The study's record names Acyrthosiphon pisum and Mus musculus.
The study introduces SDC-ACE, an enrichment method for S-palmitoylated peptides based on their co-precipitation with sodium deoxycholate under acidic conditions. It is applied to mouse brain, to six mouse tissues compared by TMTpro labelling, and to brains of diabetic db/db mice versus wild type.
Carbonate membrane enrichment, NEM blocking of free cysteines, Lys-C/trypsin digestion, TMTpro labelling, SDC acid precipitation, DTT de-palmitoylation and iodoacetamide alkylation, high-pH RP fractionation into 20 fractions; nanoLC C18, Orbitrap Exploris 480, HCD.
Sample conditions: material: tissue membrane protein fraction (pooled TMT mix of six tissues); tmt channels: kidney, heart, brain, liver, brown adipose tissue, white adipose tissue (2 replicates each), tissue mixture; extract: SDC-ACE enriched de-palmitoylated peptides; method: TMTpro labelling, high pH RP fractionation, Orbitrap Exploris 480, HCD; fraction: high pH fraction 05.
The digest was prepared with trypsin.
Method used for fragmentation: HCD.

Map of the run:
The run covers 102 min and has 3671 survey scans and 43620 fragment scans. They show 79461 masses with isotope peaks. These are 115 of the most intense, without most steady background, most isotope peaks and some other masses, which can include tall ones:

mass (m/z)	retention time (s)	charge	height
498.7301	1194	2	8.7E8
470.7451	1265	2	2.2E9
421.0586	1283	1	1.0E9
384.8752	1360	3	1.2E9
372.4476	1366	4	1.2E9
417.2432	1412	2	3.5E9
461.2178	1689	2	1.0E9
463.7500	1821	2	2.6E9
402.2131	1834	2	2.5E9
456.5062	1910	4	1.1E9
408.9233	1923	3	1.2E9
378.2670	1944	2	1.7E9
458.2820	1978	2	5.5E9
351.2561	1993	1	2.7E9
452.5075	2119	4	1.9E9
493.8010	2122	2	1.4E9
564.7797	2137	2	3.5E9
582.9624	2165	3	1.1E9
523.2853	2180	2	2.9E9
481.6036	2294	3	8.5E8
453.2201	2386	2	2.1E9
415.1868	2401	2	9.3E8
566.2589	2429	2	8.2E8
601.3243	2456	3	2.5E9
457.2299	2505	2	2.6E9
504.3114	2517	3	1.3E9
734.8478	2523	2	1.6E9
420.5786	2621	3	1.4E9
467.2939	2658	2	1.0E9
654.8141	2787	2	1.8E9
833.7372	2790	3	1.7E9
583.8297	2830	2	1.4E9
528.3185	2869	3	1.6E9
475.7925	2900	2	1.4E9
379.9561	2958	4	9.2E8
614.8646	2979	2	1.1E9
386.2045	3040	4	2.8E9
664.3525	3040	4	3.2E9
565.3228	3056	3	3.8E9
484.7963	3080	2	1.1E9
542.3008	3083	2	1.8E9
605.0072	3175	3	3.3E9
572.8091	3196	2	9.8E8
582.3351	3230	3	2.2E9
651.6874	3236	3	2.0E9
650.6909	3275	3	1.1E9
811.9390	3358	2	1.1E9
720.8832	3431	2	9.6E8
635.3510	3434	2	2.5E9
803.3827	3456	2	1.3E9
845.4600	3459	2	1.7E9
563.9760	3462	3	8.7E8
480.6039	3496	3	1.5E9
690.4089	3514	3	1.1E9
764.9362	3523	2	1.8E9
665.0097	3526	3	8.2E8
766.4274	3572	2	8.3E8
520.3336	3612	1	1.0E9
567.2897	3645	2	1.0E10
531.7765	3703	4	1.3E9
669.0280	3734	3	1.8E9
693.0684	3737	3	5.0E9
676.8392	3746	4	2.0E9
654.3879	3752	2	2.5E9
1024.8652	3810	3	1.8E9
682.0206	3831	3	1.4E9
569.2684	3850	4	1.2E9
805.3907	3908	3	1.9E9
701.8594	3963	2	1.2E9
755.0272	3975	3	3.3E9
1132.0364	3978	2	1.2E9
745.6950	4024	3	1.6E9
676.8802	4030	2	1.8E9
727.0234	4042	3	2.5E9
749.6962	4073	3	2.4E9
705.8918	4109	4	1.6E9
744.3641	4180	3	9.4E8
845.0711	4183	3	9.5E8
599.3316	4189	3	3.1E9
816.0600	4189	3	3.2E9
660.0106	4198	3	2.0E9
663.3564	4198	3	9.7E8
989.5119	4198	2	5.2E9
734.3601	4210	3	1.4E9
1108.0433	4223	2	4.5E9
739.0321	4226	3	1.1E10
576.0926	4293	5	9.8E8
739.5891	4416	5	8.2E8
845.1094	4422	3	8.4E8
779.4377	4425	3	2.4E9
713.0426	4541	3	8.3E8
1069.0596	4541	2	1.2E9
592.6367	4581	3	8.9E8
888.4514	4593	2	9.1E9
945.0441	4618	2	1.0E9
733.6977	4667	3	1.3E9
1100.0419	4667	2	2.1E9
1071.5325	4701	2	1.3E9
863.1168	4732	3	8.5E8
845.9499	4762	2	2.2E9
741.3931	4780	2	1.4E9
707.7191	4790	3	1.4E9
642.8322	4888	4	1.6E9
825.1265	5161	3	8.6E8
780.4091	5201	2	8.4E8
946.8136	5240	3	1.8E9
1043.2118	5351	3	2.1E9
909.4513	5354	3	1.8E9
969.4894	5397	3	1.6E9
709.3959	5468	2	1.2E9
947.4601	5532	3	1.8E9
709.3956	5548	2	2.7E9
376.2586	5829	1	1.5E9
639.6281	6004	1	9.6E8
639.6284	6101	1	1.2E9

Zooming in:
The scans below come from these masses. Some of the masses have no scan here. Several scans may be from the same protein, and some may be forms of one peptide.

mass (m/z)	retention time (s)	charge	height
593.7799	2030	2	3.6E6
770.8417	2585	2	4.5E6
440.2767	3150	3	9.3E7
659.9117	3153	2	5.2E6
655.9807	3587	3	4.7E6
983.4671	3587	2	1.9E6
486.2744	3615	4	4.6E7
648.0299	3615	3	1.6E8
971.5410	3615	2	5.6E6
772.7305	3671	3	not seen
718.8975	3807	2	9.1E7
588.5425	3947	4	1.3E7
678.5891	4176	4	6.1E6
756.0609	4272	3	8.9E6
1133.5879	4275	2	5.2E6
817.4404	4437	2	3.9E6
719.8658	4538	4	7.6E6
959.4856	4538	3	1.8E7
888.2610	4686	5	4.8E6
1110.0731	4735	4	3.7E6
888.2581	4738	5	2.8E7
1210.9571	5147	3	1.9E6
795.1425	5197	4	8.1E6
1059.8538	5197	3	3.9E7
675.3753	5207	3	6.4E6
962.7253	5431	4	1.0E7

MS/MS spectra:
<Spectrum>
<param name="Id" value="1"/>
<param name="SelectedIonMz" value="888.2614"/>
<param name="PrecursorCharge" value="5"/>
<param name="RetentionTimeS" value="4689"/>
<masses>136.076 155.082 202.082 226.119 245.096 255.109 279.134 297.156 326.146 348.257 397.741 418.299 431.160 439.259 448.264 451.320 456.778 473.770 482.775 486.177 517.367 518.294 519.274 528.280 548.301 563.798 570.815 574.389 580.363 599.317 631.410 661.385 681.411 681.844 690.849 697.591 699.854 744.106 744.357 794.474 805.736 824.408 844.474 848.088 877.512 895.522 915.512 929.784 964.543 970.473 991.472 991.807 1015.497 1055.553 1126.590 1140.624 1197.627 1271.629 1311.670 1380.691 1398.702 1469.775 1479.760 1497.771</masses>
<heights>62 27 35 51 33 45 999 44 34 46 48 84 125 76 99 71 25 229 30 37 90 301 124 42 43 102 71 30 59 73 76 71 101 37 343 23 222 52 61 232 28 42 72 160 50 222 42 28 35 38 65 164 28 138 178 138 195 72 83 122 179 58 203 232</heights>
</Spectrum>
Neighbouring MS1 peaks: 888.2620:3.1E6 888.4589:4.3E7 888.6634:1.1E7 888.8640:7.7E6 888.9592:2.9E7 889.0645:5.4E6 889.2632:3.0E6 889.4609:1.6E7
Peak assignments:
136.076,immonium Y
451.320,y1
570.815,y8 2+
580.363,y2
681.411,y3
824.408,b19 3+
844.474,y4
848.088,b20 3+
915.512,y5
991.472,b24 3+
991.807,b24 3+ isotope
1140.624,y8
1271.629,b20 2+
1479.760,parent 3+
Possible sequences:
  QDLPK(+304.21)DC(+57.02)FIVYQGHHGDVGAPM(+15.99)ADVILPGAAYTEK(+304.21) (fair, 80%)
  QDLPK(+304.21)DC(+57.02)FIVYQGHHGDVGAP(+15.99)MADVILPGAAYTEK(+304.21) (speculative, 5%)
Protein: NADH-ubiquinone oxidoreductase 75 kDa subunit, mitochondrial (Ndufs1, Q91VD9)

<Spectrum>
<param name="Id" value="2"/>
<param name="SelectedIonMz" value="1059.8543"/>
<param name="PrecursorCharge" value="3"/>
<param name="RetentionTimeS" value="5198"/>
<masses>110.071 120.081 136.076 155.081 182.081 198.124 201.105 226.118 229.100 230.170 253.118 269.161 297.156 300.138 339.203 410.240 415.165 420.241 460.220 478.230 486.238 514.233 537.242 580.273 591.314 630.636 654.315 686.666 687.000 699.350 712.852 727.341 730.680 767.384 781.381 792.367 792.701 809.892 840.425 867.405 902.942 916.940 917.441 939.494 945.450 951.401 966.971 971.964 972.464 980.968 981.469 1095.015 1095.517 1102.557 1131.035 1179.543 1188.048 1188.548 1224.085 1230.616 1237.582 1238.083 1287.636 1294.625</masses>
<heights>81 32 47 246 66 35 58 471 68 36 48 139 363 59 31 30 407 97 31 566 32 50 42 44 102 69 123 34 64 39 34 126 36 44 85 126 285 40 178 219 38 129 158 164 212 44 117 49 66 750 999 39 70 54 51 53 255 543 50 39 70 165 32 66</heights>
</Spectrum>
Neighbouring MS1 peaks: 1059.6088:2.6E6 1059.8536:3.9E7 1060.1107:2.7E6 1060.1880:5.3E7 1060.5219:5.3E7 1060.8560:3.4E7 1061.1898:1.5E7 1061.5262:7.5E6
Peak assignments:
110.071,immonium H
120.081,immonium F
136.076,immonium Y
155.081,int PG
182.081,y1
201.105,int PM-CO
226.118,int GAP
229.100,int PM
253.118,y2
297.156,int PGAA
300.138,int APM
339.203,int LPGA
415.165,int PMAD
420.241,b1
478.230,y5
514.233,int PMADV
580.273,b2
591.314,y6
699.350,a3
712.852,b9 2+
727.341,b3
781.381,b10 2+
809.892,b11 2+
840.425,b4
867.405,b12 2+
916.940,b13 2+
917.441,b13 2+ isotope
939.494,b5
945.450,b14 2+
971.964,b15-H2O 2+
972.464,b15-NH3 2+
980.968,b15 2+
981.469,b15 2+ isotope
1095.015,b17 2+
1095.517,b17 2+ isotope
1102.557,b6
1179.543,b19-NH3 2+
1188.048,b19 2+
1188.548,b19 2+ isotope
1230.616,b7
1237.582,b20 2+
1238.083,b20 2+ isotope
1287.636,b8
Possible sequences:
  (+304.21)-DC(+57.02)FIVYQGHHGDVGAPMADVILPGAAY (firm, 99%)
Protein: NADH-ubiquinone oxidoreductase 75 kDa subunit, mitochondrial (Ndufs1, Q91VD9)

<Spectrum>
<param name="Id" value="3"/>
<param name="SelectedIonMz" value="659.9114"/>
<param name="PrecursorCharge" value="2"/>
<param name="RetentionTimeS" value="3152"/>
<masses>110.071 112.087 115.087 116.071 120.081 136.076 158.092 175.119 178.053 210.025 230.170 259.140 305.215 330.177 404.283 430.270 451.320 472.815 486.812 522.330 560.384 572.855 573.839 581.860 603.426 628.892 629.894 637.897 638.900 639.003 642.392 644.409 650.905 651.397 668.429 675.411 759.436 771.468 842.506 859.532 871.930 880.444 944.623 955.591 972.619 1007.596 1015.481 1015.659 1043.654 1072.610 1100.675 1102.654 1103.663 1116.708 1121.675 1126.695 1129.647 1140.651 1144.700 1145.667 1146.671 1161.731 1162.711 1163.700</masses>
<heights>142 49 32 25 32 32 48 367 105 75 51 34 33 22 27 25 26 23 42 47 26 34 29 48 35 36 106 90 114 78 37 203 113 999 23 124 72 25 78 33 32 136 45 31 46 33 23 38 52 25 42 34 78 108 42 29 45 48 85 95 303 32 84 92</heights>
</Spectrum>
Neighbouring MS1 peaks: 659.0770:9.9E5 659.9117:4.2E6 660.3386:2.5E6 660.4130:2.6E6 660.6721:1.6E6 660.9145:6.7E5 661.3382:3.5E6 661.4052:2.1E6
Peak assignments:
112.087,immonium R-NH3
158.092,y1-NH3
175.119,y1
259.140,y2-NH3
305.215,cleaved tag
330.177,y3-NH3
404.283,b1
430.270,b5 2+
486.812,b6 2+
522.330,b7 2+
560.384,b2
572.855,b8 2+
644.409,y6
650.905,parent-H2O 2+
651.397,parent-NH3 2+
675.411,b3
759.436,y7
771.468,b4-NH3
842.506,b5-NH3
859.532,b5
944.623,a6
955.591,b6-NH3
972.619,b6
1015.659,a7
1043.654,b7
1116.708,a8
1126.695,b8-H2O
1144.700,b8
Possible sequences:
  (+304.21)-VRDIAIATR (firm, 99%)
Protein: ATPase family AAA domain-containing protein 3A (Atad3a, Q925I1)

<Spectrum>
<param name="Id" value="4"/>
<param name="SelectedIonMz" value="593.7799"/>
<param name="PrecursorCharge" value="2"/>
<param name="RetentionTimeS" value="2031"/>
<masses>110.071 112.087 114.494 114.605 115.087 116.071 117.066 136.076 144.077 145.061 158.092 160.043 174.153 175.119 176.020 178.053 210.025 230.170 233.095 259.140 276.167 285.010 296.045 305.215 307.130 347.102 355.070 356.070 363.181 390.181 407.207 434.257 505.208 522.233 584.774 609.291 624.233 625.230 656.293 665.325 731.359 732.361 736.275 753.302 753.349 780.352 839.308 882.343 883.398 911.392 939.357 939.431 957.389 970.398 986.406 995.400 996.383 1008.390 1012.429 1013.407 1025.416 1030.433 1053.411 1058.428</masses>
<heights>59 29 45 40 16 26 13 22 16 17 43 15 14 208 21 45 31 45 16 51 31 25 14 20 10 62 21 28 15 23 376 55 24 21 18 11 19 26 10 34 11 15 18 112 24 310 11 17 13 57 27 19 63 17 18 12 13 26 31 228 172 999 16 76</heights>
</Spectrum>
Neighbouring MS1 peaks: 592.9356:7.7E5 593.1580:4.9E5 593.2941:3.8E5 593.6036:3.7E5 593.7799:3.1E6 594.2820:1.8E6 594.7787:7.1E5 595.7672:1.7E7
Peak assignments:
112.087,immonium R-NH3
158.092,y1-NH3
175.119,y1
259.140,y2-NH3
276.167,y2
305.215,cleaved tag
347.102,int C(+57.02)AD
390.181,y3-NH3
407.207,y3
434.257,b1
505.208,y4-NH3
522.233,y4
584.774,parent-H2O 2+
665.325,b3
736.275,y6-NH3
753.302,y6
780.352,b4
883.398,a5
911.392,b5
Possible sequences:
  (+304.21)-EC(+57.02)ADMTR (firm, 99%)
Protein: Transcription elongation factor A protein-like 3 (Tceal3, Q8R0A5) (or a close relative)

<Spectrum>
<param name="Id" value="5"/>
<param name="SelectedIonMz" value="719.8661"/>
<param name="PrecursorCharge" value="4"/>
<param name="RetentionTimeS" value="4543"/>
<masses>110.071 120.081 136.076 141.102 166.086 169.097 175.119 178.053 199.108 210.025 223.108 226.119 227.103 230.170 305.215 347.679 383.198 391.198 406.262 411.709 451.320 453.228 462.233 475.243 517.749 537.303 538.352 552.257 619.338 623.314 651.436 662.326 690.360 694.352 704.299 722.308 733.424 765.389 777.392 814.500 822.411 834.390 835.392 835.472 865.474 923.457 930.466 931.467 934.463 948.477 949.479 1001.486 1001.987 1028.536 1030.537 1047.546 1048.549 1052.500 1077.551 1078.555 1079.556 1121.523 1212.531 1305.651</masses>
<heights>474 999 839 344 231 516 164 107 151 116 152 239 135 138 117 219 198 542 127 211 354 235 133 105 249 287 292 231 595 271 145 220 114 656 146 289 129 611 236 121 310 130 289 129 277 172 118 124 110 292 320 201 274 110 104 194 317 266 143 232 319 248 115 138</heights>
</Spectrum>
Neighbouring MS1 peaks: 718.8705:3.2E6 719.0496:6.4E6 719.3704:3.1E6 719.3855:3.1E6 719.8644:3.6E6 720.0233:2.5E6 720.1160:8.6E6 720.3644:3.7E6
Peak assignments:
110.071,immonium H
120.081,immonium F
136.076,immonium Y
305.215,cleaved tag
406.262,a1
451.320,y1
538.352,y2
619.338,b3
651.436,y3
814.500,y4
865.474,b5
1028.536,b6
Possible sequences:
  (+304.21)-EGQVFYYAEDYHQQYLSK(+304.21) (good, 90%)
Protein: Mitochondrial peptide methionine sulfoxide reductase (Msra, Q9D6Y7)

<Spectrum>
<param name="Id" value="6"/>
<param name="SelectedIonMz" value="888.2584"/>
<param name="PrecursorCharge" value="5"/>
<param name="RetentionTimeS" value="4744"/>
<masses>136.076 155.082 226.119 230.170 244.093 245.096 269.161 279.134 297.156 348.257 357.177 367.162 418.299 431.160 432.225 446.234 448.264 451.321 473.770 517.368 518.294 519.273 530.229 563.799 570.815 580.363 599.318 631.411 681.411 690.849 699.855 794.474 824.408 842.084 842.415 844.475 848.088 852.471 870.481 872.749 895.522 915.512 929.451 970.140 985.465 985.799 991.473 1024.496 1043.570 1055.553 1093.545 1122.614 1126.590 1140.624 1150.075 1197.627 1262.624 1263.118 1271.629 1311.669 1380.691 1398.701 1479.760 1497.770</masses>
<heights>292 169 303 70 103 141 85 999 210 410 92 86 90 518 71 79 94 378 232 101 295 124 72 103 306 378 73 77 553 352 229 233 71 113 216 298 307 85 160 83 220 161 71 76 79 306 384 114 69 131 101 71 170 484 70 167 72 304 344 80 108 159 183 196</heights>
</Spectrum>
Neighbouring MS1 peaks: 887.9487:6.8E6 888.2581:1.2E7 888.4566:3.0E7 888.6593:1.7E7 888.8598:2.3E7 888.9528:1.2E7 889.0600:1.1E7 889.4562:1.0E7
Peak assignments:
136.076,immonium Y
226.119,int GAP
244.093,b2
297.156,int PGAA
357.177,b3
431.160,int PM(+15.99)AD
451.321,y1
530.229,int PM(+15.99)ADV
570.815,y8 2+
580.363,y2
681.411,y3
824.408,b19 3+
844.475,y4
848.088,b20 3+
915.512,y5
929.451,b22 3+
991.473,b24 3+
1024.496,b25 3+
1043.570,y7
1122.614,y8-H2O
1140.624,y8
1262.624,b20-H2O 2+
1263.118,b20-NH3 2+
1271.629,b20 2+
1479.760,parent 3+
Possible sequences:
  QDLPK(+304.21)DC(+57.02)FIVYQGHHGDVGAPM(+15.99)ADVILPGAAYTEK(+304.21) (fair, 80%)
  QDLPK(+304.21)DC(+57.02)FIVYQGHHGDVGAP(+15.99)MADVILPGAAYTEK(+304.21) (speculative, 5%)
Protein: NADH-ubiquinone oxidoreductase 75 kDa subunit, mitochondrial (Ndufs1, Q91VD9)

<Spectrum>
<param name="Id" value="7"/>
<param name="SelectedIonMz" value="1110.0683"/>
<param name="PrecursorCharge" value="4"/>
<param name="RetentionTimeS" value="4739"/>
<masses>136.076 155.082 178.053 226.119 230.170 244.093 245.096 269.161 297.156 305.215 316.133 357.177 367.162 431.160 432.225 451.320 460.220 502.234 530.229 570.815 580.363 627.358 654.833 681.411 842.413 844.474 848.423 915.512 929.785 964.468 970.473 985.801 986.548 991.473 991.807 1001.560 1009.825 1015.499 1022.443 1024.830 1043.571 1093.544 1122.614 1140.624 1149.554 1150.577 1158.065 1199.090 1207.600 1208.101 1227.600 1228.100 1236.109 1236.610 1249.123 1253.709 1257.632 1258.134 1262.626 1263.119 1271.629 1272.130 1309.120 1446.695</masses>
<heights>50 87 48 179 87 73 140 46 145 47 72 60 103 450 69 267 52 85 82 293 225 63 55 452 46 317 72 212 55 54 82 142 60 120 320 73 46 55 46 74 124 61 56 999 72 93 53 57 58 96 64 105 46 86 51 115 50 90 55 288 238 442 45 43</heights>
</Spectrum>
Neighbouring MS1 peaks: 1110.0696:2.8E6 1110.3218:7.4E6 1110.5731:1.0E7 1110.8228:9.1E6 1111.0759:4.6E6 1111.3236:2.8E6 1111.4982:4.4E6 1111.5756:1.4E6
Peak assignments:
136.076,immonium Y
155.082,int PG
226.119,int GAP
244.093,b2
245.096,int PM(+15.99)
297.156,int PGAA
305.215,cleaved tag
316.133,int APM(+15.99)
357.177,b3
431.160,int PM(+15.99)AD
451.320,y1
460.220,int PGAAY
530.229,int PM(+15.99)ADV
570.815,y8 2+
580.363,y2
627.358,y9 2+
654.833,b8 2+
681.411,y3
844.474,y4
915.512,y5
986.548,y6
991.473,b24 3+
991.807,b24 3+ isotope
1001.560,b6
1043.571,y7
1122.614,y8-H2O
1140.624,y8
1149.554,b17-NH3 2+
1158.065,b17 2+
1199.090,b18-NH3 2+
1207.600,b18 2+
1208.101,b18 2+ isotope
1227.600,b19-NH3 2+
1228.100,b19-NH3 2+ isotope
1236.109,b19 2+
1236.610,b19 2+ isotope
1253.709,y9
1262.626,b20-H2O 2+
1263.119,b20-NH3 2+
1271.629,b20 2+
1272.130,b20 2+ isotope
Possible sequences:
  QDLPK(+304.21)DC(+57.02)FIVYQGHHGDVGAPM(+15.99)ADVILPGAAYTEK(+304.21) (good, 90%)
  QDLPK(+304.21)DC(+57.02)FIVYQGHHGDVGAP(+15.99)MADVILPGAAYTEK(+304.21) (speculative, 10%)
Protein: NADH-ubiquinone oxidoreductase 75 kDa subunit, mitochondrial (Ndufs1, Q91VD9)

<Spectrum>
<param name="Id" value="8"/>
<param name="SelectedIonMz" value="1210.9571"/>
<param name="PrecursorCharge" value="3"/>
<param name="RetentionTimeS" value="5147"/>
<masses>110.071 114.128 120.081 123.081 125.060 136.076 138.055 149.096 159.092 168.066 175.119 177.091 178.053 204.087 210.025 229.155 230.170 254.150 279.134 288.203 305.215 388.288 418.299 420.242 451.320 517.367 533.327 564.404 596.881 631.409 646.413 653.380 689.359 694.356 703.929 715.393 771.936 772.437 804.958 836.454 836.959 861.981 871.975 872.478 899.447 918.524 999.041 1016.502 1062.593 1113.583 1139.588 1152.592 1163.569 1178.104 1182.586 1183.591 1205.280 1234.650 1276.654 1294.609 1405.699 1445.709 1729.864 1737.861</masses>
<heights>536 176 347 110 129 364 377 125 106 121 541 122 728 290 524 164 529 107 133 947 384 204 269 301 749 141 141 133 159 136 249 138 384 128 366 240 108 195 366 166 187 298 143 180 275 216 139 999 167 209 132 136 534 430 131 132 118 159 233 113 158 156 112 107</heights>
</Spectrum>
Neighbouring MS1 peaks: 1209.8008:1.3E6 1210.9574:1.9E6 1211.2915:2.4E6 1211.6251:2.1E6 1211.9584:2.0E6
Peak assignments:
120.081,immonium F
175.119,y1
288.203,y2
305.215,cleaved tag
420.242,b1
533.327,b2
596.881,b5 2+
646.413,b3
689.359,y7
703.929,b7 2+
804.958,b9 2+
861.981,b10 2+
918.524,b11 2+
1016.502,y10
1113.583,b14 2+
1163.569,y11
1178.104,b15 2+
1205.280,parent-NH3 3+
1234.650,b16 2+
1276.654,y12
1405.699,y13
Possible sequences:
  (+304.21)-DLLNK(+304.21)VDSDNLC(+57.02)TEEIFPTEGAGTDLR (firm, 99%)
Protein: NADH-ubiquinone oxidoreductase 75 kDa subunit, mitochondrial (Ndufs1, Q91VD9)

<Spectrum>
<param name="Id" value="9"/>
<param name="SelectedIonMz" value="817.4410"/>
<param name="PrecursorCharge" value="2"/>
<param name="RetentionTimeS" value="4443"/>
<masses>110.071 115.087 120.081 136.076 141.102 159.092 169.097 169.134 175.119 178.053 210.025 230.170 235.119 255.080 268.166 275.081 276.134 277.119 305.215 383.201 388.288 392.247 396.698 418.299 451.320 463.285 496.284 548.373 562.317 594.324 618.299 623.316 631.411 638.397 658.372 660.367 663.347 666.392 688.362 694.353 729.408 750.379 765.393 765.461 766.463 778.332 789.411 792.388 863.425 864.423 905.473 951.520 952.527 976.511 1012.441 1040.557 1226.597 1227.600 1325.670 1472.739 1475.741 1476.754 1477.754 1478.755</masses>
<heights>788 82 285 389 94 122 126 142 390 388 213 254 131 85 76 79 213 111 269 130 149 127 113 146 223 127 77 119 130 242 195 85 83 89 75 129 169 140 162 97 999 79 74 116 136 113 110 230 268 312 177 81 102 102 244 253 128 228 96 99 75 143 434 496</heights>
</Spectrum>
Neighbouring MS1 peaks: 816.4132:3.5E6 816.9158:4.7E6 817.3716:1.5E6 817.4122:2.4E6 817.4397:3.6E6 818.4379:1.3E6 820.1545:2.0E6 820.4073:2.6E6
Peak assignments:
175.119,y1
305.215,cleaved tag
392.247,b1
463.285,b2
594.324,b3
658.372,y5
729.408,y6
905.473,b6
976.511,b7
1040.557,y9
Possible sequences:
  (+304.21)-SAMPVDAPLC(+57.02)LR (firm, 99%)
Protein: Fibromodulin (Fmod, P50608)

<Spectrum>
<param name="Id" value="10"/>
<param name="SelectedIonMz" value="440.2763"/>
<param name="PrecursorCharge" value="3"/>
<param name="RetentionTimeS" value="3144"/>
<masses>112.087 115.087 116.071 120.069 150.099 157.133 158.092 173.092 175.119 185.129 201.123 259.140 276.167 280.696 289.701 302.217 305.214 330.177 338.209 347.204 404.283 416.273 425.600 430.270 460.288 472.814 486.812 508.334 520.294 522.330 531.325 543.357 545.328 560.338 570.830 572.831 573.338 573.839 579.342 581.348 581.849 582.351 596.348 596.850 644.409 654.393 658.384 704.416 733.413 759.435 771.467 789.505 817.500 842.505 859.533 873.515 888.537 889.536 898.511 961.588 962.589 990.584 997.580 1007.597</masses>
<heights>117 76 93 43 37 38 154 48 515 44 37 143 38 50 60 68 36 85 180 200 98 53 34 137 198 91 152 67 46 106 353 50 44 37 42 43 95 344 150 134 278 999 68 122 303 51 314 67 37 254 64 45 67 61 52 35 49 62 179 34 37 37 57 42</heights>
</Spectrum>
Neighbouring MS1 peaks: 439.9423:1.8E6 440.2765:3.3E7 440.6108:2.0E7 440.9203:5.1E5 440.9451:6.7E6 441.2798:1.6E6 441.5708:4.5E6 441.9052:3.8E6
The same neutral mass as scan 3, in a different charge state and at about the same time. Shared peaks include scan 3's b1, b5, b5 2+, b6 2+, b7 2+, y1, y6 and y7.
Peak assignments:
112.087,immonium R-NH3
157.133,int IA-CO
158.092,y1-NH3
173.092,int AT
175.119,y1
185.129,int IA
259.140,y2-NH3
276.167,y2
280.696,b2 2+
305.214,cleaved tag
330.177,y3-NH3
338.209,b3 2+
347.204,y3
404.283,b1
430.270,b5 2+
460.288,y4
486.812,b6 2+
522.330,b7 2+
531.325,y5
543.357,b2-NH3
644.409,y6
658.384,b3-NH3
759.435,y7
771.467,b4-NH3
842.505,b5-NH3
859.533,b5
898.511,y8-NH3
Possible sequences:
  (+304.21)-VRDIAIATR (firm, 99%)
Protein: ATPase family AAA domain-containing protein 3A (Atad3a, Q925I1)

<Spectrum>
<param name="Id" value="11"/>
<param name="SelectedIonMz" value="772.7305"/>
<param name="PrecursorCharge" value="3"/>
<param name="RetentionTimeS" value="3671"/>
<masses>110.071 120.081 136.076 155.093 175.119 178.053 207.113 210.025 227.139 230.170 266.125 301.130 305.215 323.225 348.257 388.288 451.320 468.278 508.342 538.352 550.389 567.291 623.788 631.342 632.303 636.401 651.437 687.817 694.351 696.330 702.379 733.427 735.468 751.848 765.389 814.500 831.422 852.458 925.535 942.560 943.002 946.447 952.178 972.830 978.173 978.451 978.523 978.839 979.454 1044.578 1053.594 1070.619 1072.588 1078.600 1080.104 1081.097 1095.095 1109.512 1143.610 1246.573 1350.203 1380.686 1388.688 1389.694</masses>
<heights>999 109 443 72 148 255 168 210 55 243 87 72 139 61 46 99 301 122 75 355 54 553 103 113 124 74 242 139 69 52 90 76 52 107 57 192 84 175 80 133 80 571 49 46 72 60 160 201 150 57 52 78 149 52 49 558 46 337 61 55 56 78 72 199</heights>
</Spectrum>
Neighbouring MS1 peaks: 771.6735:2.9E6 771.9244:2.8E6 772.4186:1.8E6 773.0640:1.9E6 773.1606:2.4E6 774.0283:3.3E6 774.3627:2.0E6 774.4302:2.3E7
Against scan 5, this peptide measures about 560.27 Da lighter. The peaks in common include that scan's y1, y2, y3 and y4. Moved by the same mass: scan 5's b6 to 468.278 (b1 here).
Peak assignments:
110.071,immonium H
136.076,immonium Y
266.125,int HQ
301.130,int YH
305.215,cleaved tag
451.320,y1
468.278,b1
538.352,y2
623.788,b7 2+
631.342,b2
651.437,y3
687.817,b8 2+
702.379,b3
751.848,b9 2+
814.500,y4
831.422,b4
925.535,y5-NH3
942.560,y5
946.447,b5
1053.594,y6-NH3
1070.619,y6
1109.512,b6
1246.573,b7
Possible sequences:
  (+304.21)-YYAEDYHQQYLSK(+304.21) (firm, 99%)
Protein: Mitochondrial peptide methionine sulfoxide reductase (Msra, Q9D6Y7)

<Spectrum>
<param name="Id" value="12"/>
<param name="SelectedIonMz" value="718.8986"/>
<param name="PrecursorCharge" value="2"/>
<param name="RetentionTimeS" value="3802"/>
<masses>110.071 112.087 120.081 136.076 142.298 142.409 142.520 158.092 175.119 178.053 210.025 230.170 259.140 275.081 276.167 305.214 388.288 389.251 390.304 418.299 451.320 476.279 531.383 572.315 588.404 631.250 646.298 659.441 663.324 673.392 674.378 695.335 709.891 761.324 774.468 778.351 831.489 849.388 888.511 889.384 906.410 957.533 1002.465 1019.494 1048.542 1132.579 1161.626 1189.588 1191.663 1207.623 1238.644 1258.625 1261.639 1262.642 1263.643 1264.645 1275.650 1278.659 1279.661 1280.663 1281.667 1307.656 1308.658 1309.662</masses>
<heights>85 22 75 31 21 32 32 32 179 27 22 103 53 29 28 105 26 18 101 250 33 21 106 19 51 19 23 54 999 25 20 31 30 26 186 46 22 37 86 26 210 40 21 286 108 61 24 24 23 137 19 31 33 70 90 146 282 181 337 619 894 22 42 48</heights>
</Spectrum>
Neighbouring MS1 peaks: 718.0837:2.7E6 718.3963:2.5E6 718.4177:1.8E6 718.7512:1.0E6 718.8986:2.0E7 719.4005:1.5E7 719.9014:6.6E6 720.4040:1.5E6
Peak assignments:
112.087,immonium R-NH3
158.092,y1-NH3
175.119,y1
259.140,y2-NH3
275.081,int GGC(+57.02)
276.167,y2
305.214,cleaved tag
389.251,y3
390.304,a1
418.299,b1
531.383,b2
588.404,b3
646.298,y6-NH3
659.441,b4
663.324,y6
709.891,parent-H2O 2+
761.324,y7-NH3
774.468,b5
778.351,y7
831.489,b6
849.388,y8
888.511,b7
889.384,y9-NH3
906.410,y9
1002.465,y10-NH3
1019.494,y10
1048.542,b8
1161.626,b9
Possible sequences:
  (+304.21)-LLGADGGC(+57.02)ITR (firm, 99%)
Protein: NADH-ubiquinone oxidoreductase 75 kDa subunit, mitochondrial (Ndufs1, Q91VD9)

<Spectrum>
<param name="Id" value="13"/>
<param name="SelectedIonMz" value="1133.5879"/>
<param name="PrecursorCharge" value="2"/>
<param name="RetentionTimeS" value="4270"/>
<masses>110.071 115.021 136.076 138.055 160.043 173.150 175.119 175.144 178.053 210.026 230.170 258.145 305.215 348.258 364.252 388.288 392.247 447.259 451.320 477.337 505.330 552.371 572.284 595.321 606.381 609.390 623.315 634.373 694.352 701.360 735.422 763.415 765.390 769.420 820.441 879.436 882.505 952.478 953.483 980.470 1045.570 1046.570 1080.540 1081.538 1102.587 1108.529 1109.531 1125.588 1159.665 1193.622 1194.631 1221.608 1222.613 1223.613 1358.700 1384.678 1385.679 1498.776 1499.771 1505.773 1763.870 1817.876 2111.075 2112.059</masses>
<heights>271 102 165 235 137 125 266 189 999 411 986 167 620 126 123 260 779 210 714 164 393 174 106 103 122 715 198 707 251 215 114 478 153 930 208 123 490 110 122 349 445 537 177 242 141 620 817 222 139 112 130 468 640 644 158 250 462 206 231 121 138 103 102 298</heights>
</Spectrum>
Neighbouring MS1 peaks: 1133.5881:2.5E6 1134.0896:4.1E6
Peak assignments:
136.076,immonium Y
305.215,cleaved tag
364.252,a1
392.247,b1
451.320,y1
477.337,a2
505.330,b2
552.371,y2
606.381,a3
609.390,y3
634.373,b3
735.422,a4
763.415,b4
769.420,y4
820.441,b5
882.505,y5
952.478,a6
953.483,a6 isotope
980.470,b6
1045.570,y6
1046.570,y6 isotope
1080.540,a7
1108.529,b7
1109.531,b7 isotope
1193.622,a8
1194.631,a8 isotope
1221.608,b8
1222.613,b8 isotope
1223.613,b8 2nd isotope
1384.678,b9
Possible sequences:
  (+304.21)-SLEEGC(+57.02)QIYLC(+57.02)GTK(+304.21) (firm, 99%)
Protein: Ras-related protein Rab-24 (Rab24, P35290)

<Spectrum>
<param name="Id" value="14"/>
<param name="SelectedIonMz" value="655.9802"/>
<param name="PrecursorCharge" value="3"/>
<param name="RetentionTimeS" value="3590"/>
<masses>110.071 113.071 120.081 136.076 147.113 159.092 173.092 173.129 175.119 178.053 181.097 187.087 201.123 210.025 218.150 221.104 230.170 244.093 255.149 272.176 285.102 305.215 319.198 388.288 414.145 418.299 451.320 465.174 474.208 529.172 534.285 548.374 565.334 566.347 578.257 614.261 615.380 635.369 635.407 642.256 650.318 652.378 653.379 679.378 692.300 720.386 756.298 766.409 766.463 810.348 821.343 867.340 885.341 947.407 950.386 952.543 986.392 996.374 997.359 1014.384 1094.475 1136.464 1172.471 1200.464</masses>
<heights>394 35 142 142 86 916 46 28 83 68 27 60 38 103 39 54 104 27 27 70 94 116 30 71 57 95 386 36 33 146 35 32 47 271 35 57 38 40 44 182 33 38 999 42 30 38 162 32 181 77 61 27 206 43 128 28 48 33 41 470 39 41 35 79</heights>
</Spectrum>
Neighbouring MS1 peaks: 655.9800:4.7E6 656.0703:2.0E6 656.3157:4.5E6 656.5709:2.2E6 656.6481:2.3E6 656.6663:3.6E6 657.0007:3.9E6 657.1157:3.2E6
Peak assignments:
110.071,immonium H
159.092,immonium W
173.129,int IS-CO
201.123,int IS
221.104,b2-CH4SO
244.093,int NE
285.102,b2
305.215,cleaved tag
414.145,b3
451.320,y1
465.174,b4-CH4SO
529.172,b4
566.347,y2
578.257,b5-CH4SO
614.261,a5
635.369,y3-H2O
642.256,b5
653.379,y3
692.300,b6-CH4SO
756.298,b6
766.463,y4
821.343,b7-CH4SO
885.341,b7
950.386,b8-CH4SO
952.543,y5
986.392,a8
996.374,b8-H2O
997.359,b8-NH3
1014.384,b8
1136.464,b9-CH4SO
1172.471,a9
1200.464,b9
Possible sequences:
  M(+15.99)HEDINEEWISDK(+304.21) (firm, 98%)
Protein: NADH-ubiquinone oxidoreductase 75 kDa subunit, mitochondrial (Ndufs1, Q91VD9)

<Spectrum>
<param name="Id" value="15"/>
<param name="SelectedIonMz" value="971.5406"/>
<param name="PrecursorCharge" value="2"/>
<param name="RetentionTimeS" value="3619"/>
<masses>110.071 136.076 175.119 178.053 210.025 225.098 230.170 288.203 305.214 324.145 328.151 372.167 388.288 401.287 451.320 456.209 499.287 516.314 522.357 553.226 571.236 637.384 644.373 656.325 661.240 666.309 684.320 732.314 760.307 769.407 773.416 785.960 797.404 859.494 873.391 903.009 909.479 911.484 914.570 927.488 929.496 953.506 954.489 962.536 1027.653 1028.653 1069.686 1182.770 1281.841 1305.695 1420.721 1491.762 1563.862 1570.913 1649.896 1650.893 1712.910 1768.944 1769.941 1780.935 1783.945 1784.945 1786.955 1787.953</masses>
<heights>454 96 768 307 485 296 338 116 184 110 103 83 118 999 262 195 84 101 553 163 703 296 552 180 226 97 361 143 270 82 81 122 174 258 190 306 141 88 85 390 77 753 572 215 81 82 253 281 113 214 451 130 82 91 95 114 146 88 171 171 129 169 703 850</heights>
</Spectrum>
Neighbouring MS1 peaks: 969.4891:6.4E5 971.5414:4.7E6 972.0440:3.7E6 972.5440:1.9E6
Peak assignments:
110.071,immonium H
225.098,b2
305.214,cleaved tag
372.167,b3
451.320,y1
522.357,y2
637.384,y3
661.240,b5
732.314,a6
760.307,b6
785.960,y8 2+
859.494,y9 2+
873.391,b7
903.009,y10 2+
962.536,parent-H2O 2+
1069.686,y4
1182.770,y5
1281.841,y6
1305.695,b8
1420.721,b9
1491.762,b10
1570.913,y8
Possible sequences:
  HSFC(+57.02)EVLK(+304.21)DAK(+304.21) (firm, 99%)
Protein: NADH-ubiquinone oxidoreductase 75 kDa subunit, mitochondrial (Ndufs1, Q91VD9)

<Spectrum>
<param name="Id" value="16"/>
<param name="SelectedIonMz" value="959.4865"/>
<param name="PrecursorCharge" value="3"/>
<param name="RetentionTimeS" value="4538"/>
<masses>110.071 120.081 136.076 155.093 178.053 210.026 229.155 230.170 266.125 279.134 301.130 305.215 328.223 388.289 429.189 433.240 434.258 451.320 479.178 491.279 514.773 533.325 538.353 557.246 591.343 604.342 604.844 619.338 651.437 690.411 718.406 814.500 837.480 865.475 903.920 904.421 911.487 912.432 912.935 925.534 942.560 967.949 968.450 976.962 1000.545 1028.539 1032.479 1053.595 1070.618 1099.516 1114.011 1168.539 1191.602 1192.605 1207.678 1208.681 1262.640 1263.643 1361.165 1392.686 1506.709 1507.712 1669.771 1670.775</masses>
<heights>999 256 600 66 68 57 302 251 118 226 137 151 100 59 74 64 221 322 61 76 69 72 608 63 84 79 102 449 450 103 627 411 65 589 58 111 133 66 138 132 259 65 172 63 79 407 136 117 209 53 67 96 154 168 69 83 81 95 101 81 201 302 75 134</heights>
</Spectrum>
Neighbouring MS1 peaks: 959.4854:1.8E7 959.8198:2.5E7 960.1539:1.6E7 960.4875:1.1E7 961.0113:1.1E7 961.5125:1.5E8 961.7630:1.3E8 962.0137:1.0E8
Same neutral mass as scan 5, in a different charge state and at about the same time. The peaks in common include scan 5's b3, b5, b6, y1, y2, y3 and y4.
Peak assignments:
110.071,immonium H
120.081,immonium F
136.076,immonium Y
266.125,int HQ
301.130,int YH
305.215,cleaved tag
429.189,int YHQ
434.258,b1
451.320,y1
479.178,int YAED
491.279,b2
538.353,y2
557.246,int YHQQ
591.343,a3
604.342,y7 2+
604.844,y7 2+ isotope
619.338,b3
651.437,y3
690.411,a4
718.406,b4
814.500,y4
837.480,a5
865.475,b5
903.920,b12 2+
904.421,b12 2+ isotope
925.534,y5-NH3
942.560,y5
967.949,b13 2+
1000.545,a6
1028.539,b6
1053.595,y6-NH3
1070.618,y6
1191.602,b7
1192.605,b7 isotope
1207.678,y7
1208.681,y7 isotope
1262.640,b8
1263.643,b8 isotope
1506.709,b10
1507.712,b10 isotope
1669.771,b11
1670.775,b11 isotope
Possible sequences:
  (+304.21)-EGQVFYYAEDYHQQYLSK(+304.21) (firm, 99%)
Protein: Mitochondrial peptide methionine sulfoxide reductase (Msra, Q9D6Y7)

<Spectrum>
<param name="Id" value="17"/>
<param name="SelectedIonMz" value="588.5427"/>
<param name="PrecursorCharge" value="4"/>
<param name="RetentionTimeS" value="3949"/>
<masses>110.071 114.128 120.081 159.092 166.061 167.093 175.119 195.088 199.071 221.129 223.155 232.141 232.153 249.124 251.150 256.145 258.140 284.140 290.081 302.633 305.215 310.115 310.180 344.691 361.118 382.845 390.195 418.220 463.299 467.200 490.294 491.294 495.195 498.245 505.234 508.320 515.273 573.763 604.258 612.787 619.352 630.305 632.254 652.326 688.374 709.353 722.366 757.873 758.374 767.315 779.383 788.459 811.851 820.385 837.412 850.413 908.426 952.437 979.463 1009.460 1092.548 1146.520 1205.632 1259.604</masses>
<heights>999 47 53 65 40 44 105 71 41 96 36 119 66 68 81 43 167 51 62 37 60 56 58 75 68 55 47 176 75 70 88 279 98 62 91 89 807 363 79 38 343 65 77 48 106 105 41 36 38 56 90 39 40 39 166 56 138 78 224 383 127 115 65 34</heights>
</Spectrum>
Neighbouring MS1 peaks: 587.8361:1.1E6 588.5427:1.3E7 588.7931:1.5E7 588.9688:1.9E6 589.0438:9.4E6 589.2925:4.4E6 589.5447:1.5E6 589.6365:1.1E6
Peak assignments:
110.071,immonium H
159.092,immonium W
167.093,int HG-CO
175.119,y1
195.088,int HG
223.155,int LH-CO
232.141,y2
251.150,int LH
256.145,int PW-CO
258.140,y4 2+
284.140,int PW
290.081,int C(+57.02)E
305.215,cleaved tag
310.115,int HGD
361.118,int C(+57.02)EA
382.845,y10 3+
418.220,y3
463.299,a1
491.294,b1
498.245,y4-NH3
505.234,y9 2+
515.273,y4
573.763,y10 2+
619.352,b2
630.305,y11 2+
652.326,y5
709.353,y6
722.366,y13 2+
757.873,b10 2+
758.374,b10 2+ isotope
779.383,b3
820.385,y7-NH3
837.412,y7
850.413,b12 2+
908.426,b4
952.437,y8
979.463,b5
1009.460,y9
1092.548,b6
1146.520,y10
1205.632,b7
1259.604,y11
Possible sequences:
  (+304.21)-WQC(+57.02)EALLHGDQGHPWGR (firm, 99%)
Protein: Integrin alpha-M (Itgam, P05555)

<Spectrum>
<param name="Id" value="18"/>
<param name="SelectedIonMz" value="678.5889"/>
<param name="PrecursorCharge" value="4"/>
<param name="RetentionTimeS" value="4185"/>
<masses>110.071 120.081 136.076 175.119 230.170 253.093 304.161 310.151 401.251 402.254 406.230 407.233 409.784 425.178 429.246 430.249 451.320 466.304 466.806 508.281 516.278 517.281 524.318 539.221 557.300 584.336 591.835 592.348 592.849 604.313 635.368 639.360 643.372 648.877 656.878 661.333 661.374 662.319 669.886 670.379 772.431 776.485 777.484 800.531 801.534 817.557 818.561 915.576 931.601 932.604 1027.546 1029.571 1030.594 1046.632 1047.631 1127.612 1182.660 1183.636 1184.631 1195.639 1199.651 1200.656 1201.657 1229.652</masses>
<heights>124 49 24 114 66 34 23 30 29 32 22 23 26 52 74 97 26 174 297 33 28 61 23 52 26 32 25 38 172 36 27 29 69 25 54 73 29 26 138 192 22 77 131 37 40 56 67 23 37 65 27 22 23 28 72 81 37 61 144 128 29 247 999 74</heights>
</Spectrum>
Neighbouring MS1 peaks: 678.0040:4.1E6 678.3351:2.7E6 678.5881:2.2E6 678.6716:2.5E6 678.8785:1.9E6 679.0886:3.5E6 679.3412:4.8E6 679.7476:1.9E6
Peak assignments: none
Possible sequences: no reliable match

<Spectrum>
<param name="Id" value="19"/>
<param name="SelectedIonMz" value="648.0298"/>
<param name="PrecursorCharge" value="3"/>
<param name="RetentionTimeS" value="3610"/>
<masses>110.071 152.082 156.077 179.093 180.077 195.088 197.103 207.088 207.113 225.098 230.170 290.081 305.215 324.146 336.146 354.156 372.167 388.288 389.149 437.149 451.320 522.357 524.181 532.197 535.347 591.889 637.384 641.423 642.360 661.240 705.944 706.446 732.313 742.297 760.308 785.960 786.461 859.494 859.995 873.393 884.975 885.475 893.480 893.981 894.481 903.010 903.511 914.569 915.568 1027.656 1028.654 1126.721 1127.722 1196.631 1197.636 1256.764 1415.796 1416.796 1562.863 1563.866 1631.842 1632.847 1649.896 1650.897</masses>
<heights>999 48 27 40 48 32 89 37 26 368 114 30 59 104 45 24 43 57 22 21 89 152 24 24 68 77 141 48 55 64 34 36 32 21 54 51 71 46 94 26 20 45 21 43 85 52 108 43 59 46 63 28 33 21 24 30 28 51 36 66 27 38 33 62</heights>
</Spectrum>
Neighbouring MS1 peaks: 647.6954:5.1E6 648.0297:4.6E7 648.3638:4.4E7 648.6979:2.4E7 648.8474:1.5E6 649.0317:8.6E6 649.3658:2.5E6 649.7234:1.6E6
Same neutral mass as scan 15, at another charge and at about the same time. The peaks in common include that scan's b6, b7, y1, y2, y3, y8 2+, y9 2+ and y10 2+.
Peak assignments:
110.071,immonium H
197.103,a2
207.088,b2-H2O
225.098,b2
290.081,int C(+57.02)E
305.215,cleaved tag
354.156,b3-H2O
372.167,b3
389.149,int C(+57.02)EV
437.149,int FC(+57.02)E
451.320,y1
522.357,y2
524.181,int SFC(+57.02)E
532.197,b4
535.347,y4 2+
591.889,y5 2+
637.384,y3
641.423,y6 2+
642.360,parent-NH3 3+
661.240,b5
705.944,y7 2+
706.446,y7 2+ isotope
732.313,a6
742.297,b6-H2O
760.308,b6
785.960,y8 2+
786.461,y8 2+ isotope
859.494,y9 2+
859.995,y9 2+ isotope
873.393,b7
903.010,y10 2+
903.511,y10 2+ isotope
Possible sequences:
  HSFC(+57.02)EVLK(+304.21)DAK(+304.21) (firm, 99%)
Protein: NADH-ubiquinone oxidoreductase 75 kDa subunit, mitochondrial (Ndufs1, Q91VD9)

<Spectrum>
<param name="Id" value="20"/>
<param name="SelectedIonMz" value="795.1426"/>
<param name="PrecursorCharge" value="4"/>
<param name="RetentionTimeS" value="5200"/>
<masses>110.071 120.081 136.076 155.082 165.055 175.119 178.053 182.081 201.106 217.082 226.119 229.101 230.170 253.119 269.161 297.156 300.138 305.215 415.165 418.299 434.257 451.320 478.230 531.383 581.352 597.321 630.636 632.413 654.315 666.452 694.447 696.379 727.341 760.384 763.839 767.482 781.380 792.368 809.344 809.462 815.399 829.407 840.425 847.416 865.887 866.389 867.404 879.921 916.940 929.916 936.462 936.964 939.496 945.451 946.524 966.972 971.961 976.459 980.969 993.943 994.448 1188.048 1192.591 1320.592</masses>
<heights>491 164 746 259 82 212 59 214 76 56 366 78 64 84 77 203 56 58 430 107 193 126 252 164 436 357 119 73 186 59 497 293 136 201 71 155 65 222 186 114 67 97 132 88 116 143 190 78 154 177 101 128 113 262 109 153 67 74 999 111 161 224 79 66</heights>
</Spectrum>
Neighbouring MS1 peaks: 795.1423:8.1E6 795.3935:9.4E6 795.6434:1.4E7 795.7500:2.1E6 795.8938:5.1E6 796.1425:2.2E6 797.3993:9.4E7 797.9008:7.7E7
The same neutral mass as scan 2, in a different charge state and at about the same time. Shared peaks include scan 2's b12 2+, b13 2+, b14 2+, b15 2+, b19 2+, y1, y2 and y5.
Peak assignments:
110.071,immonium H
120.081,immonium F
136.076,immonium Y
155.082,int PG
182.081,y1
201.106,int PM-CO
226.119,int GAP
229.101,int PM
253.119,y2
297.156,int PGAA
300.138,int APM
305.215,cleaved tag
415.165,int PMAD
478.230,y5
630.636,b14 3+
654.315,b15 3+
727.341,b3
781.380,b10 2+
792.368,b19 3+
840.425,b4
867.404,b12 2+
916.940,b13 2+
936.964,y19-H2O 2+
939.496,b5
945.451,b14 2+
971.961,b15-H2O 2+
980.969,b15 2+
1188.048,b19 2+
Possible sequences:
  (+304.21)-DC(+57.02)FIVYQGHHGDVGAPMADVILPGAAY (good, 90%)
Protein: NADH-ubiquinone oxidoreductase 75 kDa subunit, mitochondrial (Ndufs1, Q91VD9)

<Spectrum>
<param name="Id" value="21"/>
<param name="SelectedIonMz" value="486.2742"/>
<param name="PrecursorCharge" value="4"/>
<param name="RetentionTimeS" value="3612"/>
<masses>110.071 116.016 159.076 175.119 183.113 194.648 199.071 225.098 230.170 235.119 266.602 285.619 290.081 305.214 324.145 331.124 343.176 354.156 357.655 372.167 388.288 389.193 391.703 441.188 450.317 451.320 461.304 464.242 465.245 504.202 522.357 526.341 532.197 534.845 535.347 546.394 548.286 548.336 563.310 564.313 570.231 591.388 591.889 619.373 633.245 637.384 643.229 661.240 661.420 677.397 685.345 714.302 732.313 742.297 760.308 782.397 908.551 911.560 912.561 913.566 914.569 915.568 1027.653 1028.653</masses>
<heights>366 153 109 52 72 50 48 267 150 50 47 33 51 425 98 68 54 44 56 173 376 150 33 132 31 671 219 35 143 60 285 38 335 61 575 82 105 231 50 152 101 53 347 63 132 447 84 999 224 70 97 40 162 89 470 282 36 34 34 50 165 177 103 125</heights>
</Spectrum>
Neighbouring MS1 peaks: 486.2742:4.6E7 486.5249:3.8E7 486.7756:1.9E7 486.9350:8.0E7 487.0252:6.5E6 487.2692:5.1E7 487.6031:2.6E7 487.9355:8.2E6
Same neutral mass as scan 19, at another charge and at about the same time. Recurring here: that scan's b4, b5, b6, y1, y2, y3, y4 2+ and y5 2+.
Peak assignments:
110.071,immonium H
225.098,b2
266.602,b4 2+
290.081,int C(+57.02)E
305.214,cleaved tag
331.124,b5 2+
354.156,b3-H2O
372.167,b3
451.320,y1
504.202,a4
522.357,y2
526.341,y4-H2O 2+
532.197,b4
535.347,y4 2+
546.394,int LK(+304.21)
548.336,int K(+304.21)D
591.889,y5 2+
619.373,y3-H2O
633.245,a5
637.384,y3
643.229,b5-H2O
661.240,b5
661.420,int LK(+304.21)D
732.313,a6
742.297,b6-H2O
760.308,b6
Possible sequences:
  HSFC(+57.02)EVLK(+304.21)DAK(+304.21) (firm, 99%)
Protein: NADH-ubiquinone oxidoreductase 75 kDa subunit, mitochondrial (Ndufs1, Q91VD9)

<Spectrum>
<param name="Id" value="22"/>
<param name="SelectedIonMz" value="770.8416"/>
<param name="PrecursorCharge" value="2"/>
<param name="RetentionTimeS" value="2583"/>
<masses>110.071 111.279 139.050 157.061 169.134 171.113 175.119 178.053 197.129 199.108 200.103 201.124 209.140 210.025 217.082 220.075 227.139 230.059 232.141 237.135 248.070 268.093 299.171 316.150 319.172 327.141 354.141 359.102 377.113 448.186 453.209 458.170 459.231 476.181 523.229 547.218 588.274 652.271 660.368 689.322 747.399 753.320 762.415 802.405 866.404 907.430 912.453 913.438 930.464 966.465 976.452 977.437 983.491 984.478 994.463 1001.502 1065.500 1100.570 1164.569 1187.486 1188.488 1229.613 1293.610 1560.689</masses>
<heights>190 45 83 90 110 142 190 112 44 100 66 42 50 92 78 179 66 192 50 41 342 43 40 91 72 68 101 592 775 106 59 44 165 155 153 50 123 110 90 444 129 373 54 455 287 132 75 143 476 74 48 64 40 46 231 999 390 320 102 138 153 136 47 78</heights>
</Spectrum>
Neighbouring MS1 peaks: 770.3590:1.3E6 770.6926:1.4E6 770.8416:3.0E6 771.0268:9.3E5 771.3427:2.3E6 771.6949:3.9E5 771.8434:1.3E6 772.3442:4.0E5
Peak assignments:
171.113,int VA
175.119,y1
200.103,int AQ
217.082,int SE
220.075,a2
230.059,b2-H2O
232.141,y2
248.070,b2
299.171,int VAQ
316.150,int SEV
319.172,y3
359.102,b3-H2O
377.113,b3
448.186,a4
458.170,b4-H2O
459.231,y5-CH4SO
476.181,b4
523.229,y5
547.218,b5
588.274,y6-CH4SO
652.271,y6
689.322,y7-CH4SO
753.320,y7
802.405,y8-CH4SO
866.404,y8
930.464,y9-CH4SO
976.452,y9-H2O
977.437,y9-NH3
994.463,y9
1001.502,y10-CH4SO
1065.500,y10
1100.570,y11-CH4SO
1164.569,y11
1229.613,y12-CH4SO
1293.610,y12
Possible sequences:
  C(+57.02)SEVAQLTEGM(+15.99)SGR (firm, 99%)
Protein: ATPase family AAA domain-containing protein 3A (Atad3a, Q925I1)

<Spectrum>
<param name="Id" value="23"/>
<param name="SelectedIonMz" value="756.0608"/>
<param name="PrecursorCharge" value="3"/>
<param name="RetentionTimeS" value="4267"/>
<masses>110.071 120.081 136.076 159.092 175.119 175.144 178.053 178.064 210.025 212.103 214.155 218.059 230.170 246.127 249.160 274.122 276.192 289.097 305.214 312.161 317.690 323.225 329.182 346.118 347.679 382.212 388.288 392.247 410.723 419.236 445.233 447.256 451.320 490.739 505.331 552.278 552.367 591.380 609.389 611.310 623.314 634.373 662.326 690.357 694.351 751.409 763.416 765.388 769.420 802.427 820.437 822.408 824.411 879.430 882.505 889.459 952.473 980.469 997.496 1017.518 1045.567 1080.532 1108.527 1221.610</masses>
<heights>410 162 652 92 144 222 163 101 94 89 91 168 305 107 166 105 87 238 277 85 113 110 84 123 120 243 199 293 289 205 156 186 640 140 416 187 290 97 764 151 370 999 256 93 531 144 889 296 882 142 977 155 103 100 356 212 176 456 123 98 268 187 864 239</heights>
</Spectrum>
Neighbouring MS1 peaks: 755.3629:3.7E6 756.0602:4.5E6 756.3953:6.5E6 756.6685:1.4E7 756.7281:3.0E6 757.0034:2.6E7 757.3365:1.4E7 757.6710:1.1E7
The same neutral mass as scan 13, in a different charge state and at about the same time. Shared peaks include that scan's b7, b8, y1, y2, y3, y4, y5 and y6.
Peak assignments:
136.076,immonium Y
218.059,int GC(+57.02)
246.127,int LC(+57.02)-CO
274.122,int LC(+57.02)
289.097,int C(+57.02)Q
305.214,cleaved tag
346.118,int GC(+57.02)Q
392.247,b1
451.320,y1
505.331,b2
552.367,y2
591.380,y3-H2O
609.389,y3
634.373,b3
751.409,y4-H2O
763.416,b4
769.420,y4
802.427,b5-H2O
820.437,b5
882.505,y5
952.473,a6
980.469,b6
1045.567,y6
1080.532,a7
1108.527,b7
1221.610,b8
Possible sequences:
  (+304.21)-SLEEGC(+57.02)QIYLC(+57.02)GTK(+304.21) (firm, 99%)
Protein: Ras-related protein Rab-24 (Rab24, P35290)

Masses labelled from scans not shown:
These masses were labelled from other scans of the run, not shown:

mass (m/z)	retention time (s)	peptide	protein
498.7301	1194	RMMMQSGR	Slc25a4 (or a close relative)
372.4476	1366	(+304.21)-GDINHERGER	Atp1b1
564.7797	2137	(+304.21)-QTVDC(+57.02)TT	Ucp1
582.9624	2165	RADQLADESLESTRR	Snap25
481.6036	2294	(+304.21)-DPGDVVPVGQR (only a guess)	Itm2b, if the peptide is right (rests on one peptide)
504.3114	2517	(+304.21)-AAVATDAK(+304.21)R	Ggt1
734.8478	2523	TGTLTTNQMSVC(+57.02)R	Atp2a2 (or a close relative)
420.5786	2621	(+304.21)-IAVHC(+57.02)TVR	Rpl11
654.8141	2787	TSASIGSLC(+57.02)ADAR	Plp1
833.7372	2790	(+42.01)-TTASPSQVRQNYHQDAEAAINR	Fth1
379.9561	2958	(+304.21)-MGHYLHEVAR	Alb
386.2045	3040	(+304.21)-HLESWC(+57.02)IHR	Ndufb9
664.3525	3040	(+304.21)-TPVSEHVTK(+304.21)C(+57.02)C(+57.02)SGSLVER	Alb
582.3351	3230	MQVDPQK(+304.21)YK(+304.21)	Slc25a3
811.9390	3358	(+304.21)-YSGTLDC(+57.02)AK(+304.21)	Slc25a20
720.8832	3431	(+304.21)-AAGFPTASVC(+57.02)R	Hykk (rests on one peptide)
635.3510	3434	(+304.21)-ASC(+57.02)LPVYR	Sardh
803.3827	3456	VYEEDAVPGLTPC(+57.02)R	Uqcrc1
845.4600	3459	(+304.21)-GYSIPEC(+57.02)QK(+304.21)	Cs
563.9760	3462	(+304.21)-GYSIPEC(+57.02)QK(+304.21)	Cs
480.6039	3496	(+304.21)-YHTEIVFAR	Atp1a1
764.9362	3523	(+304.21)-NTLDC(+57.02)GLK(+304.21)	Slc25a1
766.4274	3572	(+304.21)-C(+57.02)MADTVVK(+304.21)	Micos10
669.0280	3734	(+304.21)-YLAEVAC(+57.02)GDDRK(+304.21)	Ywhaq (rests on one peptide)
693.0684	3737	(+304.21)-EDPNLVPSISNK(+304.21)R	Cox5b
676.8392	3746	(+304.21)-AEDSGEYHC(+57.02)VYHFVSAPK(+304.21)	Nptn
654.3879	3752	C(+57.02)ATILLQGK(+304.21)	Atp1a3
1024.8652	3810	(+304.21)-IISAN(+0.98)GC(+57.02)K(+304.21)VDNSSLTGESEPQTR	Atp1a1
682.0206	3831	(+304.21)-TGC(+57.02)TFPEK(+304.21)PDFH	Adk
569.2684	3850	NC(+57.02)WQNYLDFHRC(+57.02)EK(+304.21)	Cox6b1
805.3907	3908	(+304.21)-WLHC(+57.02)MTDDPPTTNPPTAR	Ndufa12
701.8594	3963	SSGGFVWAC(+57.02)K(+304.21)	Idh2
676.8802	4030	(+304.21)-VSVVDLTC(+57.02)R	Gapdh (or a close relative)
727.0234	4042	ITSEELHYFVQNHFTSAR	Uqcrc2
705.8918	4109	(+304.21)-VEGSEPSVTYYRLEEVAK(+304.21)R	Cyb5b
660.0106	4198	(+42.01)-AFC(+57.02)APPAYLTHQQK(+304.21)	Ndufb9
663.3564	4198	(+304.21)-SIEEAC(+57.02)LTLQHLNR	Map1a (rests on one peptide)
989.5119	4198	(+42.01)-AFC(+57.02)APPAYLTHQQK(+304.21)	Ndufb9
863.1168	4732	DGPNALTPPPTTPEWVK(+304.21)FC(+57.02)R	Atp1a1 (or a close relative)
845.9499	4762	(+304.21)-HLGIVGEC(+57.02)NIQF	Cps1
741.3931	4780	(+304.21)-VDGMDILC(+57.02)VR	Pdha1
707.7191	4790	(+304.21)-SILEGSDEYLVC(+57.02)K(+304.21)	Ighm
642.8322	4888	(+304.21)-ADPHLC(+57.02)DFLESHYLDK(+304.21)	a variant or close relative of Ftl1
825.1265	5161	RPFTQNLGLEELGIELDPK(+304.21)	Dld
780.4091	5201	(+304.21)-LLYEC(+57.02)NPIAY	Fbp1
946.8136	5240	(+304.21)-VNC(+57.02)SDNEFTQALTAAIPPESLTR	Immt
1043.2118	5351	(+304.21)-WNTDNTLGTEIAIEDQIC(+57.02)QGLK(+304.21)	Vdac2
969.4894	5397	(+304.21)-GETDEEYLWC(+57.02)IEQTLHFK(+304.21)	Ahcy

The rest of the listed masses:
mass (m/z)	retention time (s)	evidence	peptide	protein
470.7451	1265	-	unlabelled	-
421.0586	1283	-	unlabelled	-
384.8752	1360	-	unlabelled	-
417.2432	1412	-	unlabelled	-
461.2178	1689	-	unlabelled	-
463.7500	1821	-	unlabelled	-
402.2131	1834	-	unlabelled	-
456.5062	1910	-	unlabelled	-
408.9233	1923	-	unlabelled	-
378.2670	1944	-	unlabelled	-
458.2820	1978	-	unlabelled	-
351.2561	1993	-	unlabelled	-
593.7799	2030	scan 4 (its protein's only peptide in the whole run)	(+304.21)-EC(+57.02)ADMTR	Tceal3 (or a close relative) (rests on one peptide)
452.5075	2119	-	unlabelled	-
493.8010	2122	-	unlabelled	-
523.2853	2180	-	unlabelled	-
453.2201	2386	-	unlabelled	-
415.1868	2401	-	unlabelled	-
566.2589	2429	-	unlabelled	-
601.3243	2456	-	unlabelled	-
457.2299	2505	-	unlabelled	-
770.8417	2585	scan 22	C(+57.02)SEVAQLTEGM(+15.99)SGR	Atad3a
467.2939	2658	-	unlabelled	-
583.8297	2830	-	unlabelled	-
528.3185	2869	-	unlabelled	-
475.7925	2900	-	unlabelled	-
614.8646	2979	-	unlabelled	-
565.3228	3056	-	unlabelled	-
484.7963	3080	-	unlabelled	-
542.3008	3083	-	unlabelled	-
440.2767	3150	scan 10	(+304.21)-VRDIAIATR	Atad3a
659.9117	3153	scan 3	(+304.21)-VRDIAIATR	Atad3a
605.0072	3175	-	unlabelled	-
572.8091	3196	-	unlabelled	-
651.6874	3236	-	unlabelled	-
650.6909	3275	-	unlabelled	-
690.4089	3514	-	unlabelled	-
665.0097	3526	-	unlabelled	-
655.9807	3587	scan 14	M(+15.99)HEDINEEWISDK(+304.21)	Ndufs1
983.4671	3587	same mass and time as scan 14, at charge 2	M(+15.99)HEDINEEWISDK(+304.21)	Ndufs1
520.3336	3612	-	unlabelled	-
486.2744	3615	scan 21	HSFC(+57.02)EVLK(+304.21)DAK(+304.21)	Ndufs1
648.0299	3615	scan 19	HSFC(+57.02)EVLK(+304.21)DAK(+304.21)	Ndufs1
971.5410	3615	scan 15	HSFC(+57.02)EVLK(+304.21)DAK(+304.21)	Ndufs1
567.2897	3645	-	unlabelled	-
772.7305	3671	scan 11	(+304.21)-YYAEDYHQQYLSK(+304.21)	Msra
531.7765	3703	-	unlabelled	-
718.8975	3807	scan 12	(+304.21)-LLGADGGC(+57.02)ITR	Ndufs1
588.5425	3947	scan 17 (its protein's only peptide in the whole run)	(+304.21)-WQC(+57.02)EALLHGDQGHPWGR	Itgam (rests on one peptide)
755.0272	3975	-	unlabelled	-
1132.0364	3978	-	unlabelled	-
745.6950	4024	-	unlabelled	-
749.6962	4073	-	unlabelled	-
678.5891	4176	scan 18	unlabelled	-
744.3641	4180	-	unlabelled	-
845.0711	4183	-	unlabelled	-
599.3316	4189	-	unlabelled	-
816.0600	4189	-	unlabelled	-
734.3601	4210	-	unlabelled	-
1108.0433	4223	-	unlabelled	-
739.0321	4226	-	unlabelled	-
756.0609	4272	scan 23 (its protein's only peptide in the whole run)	(+304.21)-SLEEGC(+57.02)QIYLC(+57.02)GTK(+304.21)	Rab24 (rests on one peptide)
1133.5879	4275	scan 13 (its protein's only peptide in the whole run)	(+304.21)-SLEEGC(+57.02)QIYLC(+57.02)GTK(+304.21)	Rab24 (rests on one peptide)
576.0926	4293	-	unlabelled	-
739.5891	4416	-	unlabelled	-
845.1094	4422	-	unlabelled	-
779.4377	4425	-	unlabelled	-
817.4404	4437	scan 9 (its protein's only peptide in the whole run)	(+304.21)-SAMPVDAPLC(+57.02)LR	Fmod (rests on one peptide)
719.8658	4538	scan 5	(+304.21)-EGQVFYYAEDYHQQYLSK(+304.21)	Msra
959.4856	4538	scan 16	(+304.21)-EGQVFYYAEDYHQQYLSK(+304.21)	Msra
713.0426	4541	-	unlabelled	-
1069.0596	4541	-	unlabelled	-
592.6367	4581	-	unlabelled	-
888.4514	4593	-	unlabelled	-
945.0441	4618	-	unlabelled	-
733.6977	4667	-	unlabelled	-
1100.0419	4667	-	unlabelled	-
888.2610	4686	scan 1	QDLPK(+304.21)DC(+57.02)FIVYQGHHGDVGAPM(+15.99)ADVILPGAAYTEK(+304.21) (site uncertain)	Ndufs1
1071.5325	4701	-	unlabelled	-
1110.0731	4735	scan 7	QDLPK(+304.21)DC(+57.02)FIVYQGHHGDVGAPM(+15.99)ADVILPGAAYTEK(+304.21) (site uncertain)	Ndufs1
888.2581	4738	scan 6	QDLPK(+304.21)DC(+57.02)FIVYQGHHGDVGAPM(+15.99)ADVILPGAAYTEK(+304.21) (site uncertain)	Ndufs1
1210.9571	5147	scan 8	(+304.21)-DLLNK(+304.21)VDSDNLC(+57.02)TEEIFPTEGAGTDLR	Ndufs1
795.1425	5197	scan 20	(+304.21)-DC(+57.02)FIVYQGHHGDVGAPMADVILPGAAY	Ndufs1
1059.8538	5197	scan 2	(+304.21)-DC(+57.02)FIVYQGHHGDVGAPMADVILPGAAY	Ndufs1
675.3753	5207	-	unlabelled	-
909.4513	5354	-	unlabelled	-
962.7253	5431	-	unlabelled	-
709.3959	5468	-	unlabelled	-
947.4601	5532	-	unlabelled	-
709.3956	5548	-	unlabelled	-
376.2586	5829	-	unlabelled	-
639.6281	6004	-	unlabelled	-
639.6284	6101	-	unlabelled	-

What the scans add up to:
- Scans 1, 2, 6, 7, 8, 12, 14, 15, 19, 20 and 21: 6 peptides of NADH-ubiquinone oxidoreductase 75 kDa subunit, mitochondrial (Ndufs1, Q91VD9). These scans cover residues 277-289, 356-382, 460-470 and 547-592 of its 727 residues.
- Scans 3, 10 and 22: 2 peptides of ATPase family AAA domain-containing protein 3A (Atad3a, Q925I1). These scans cover residues 327-335 and 514-527 of its 591 residues.
- Scans 5, 11 and 16: 2 peptides of Mitochondrial peptide methionine sulfoxide reductase (Msra, Q9D6Y7). These scans cover residues 195-212 of its 233 residues.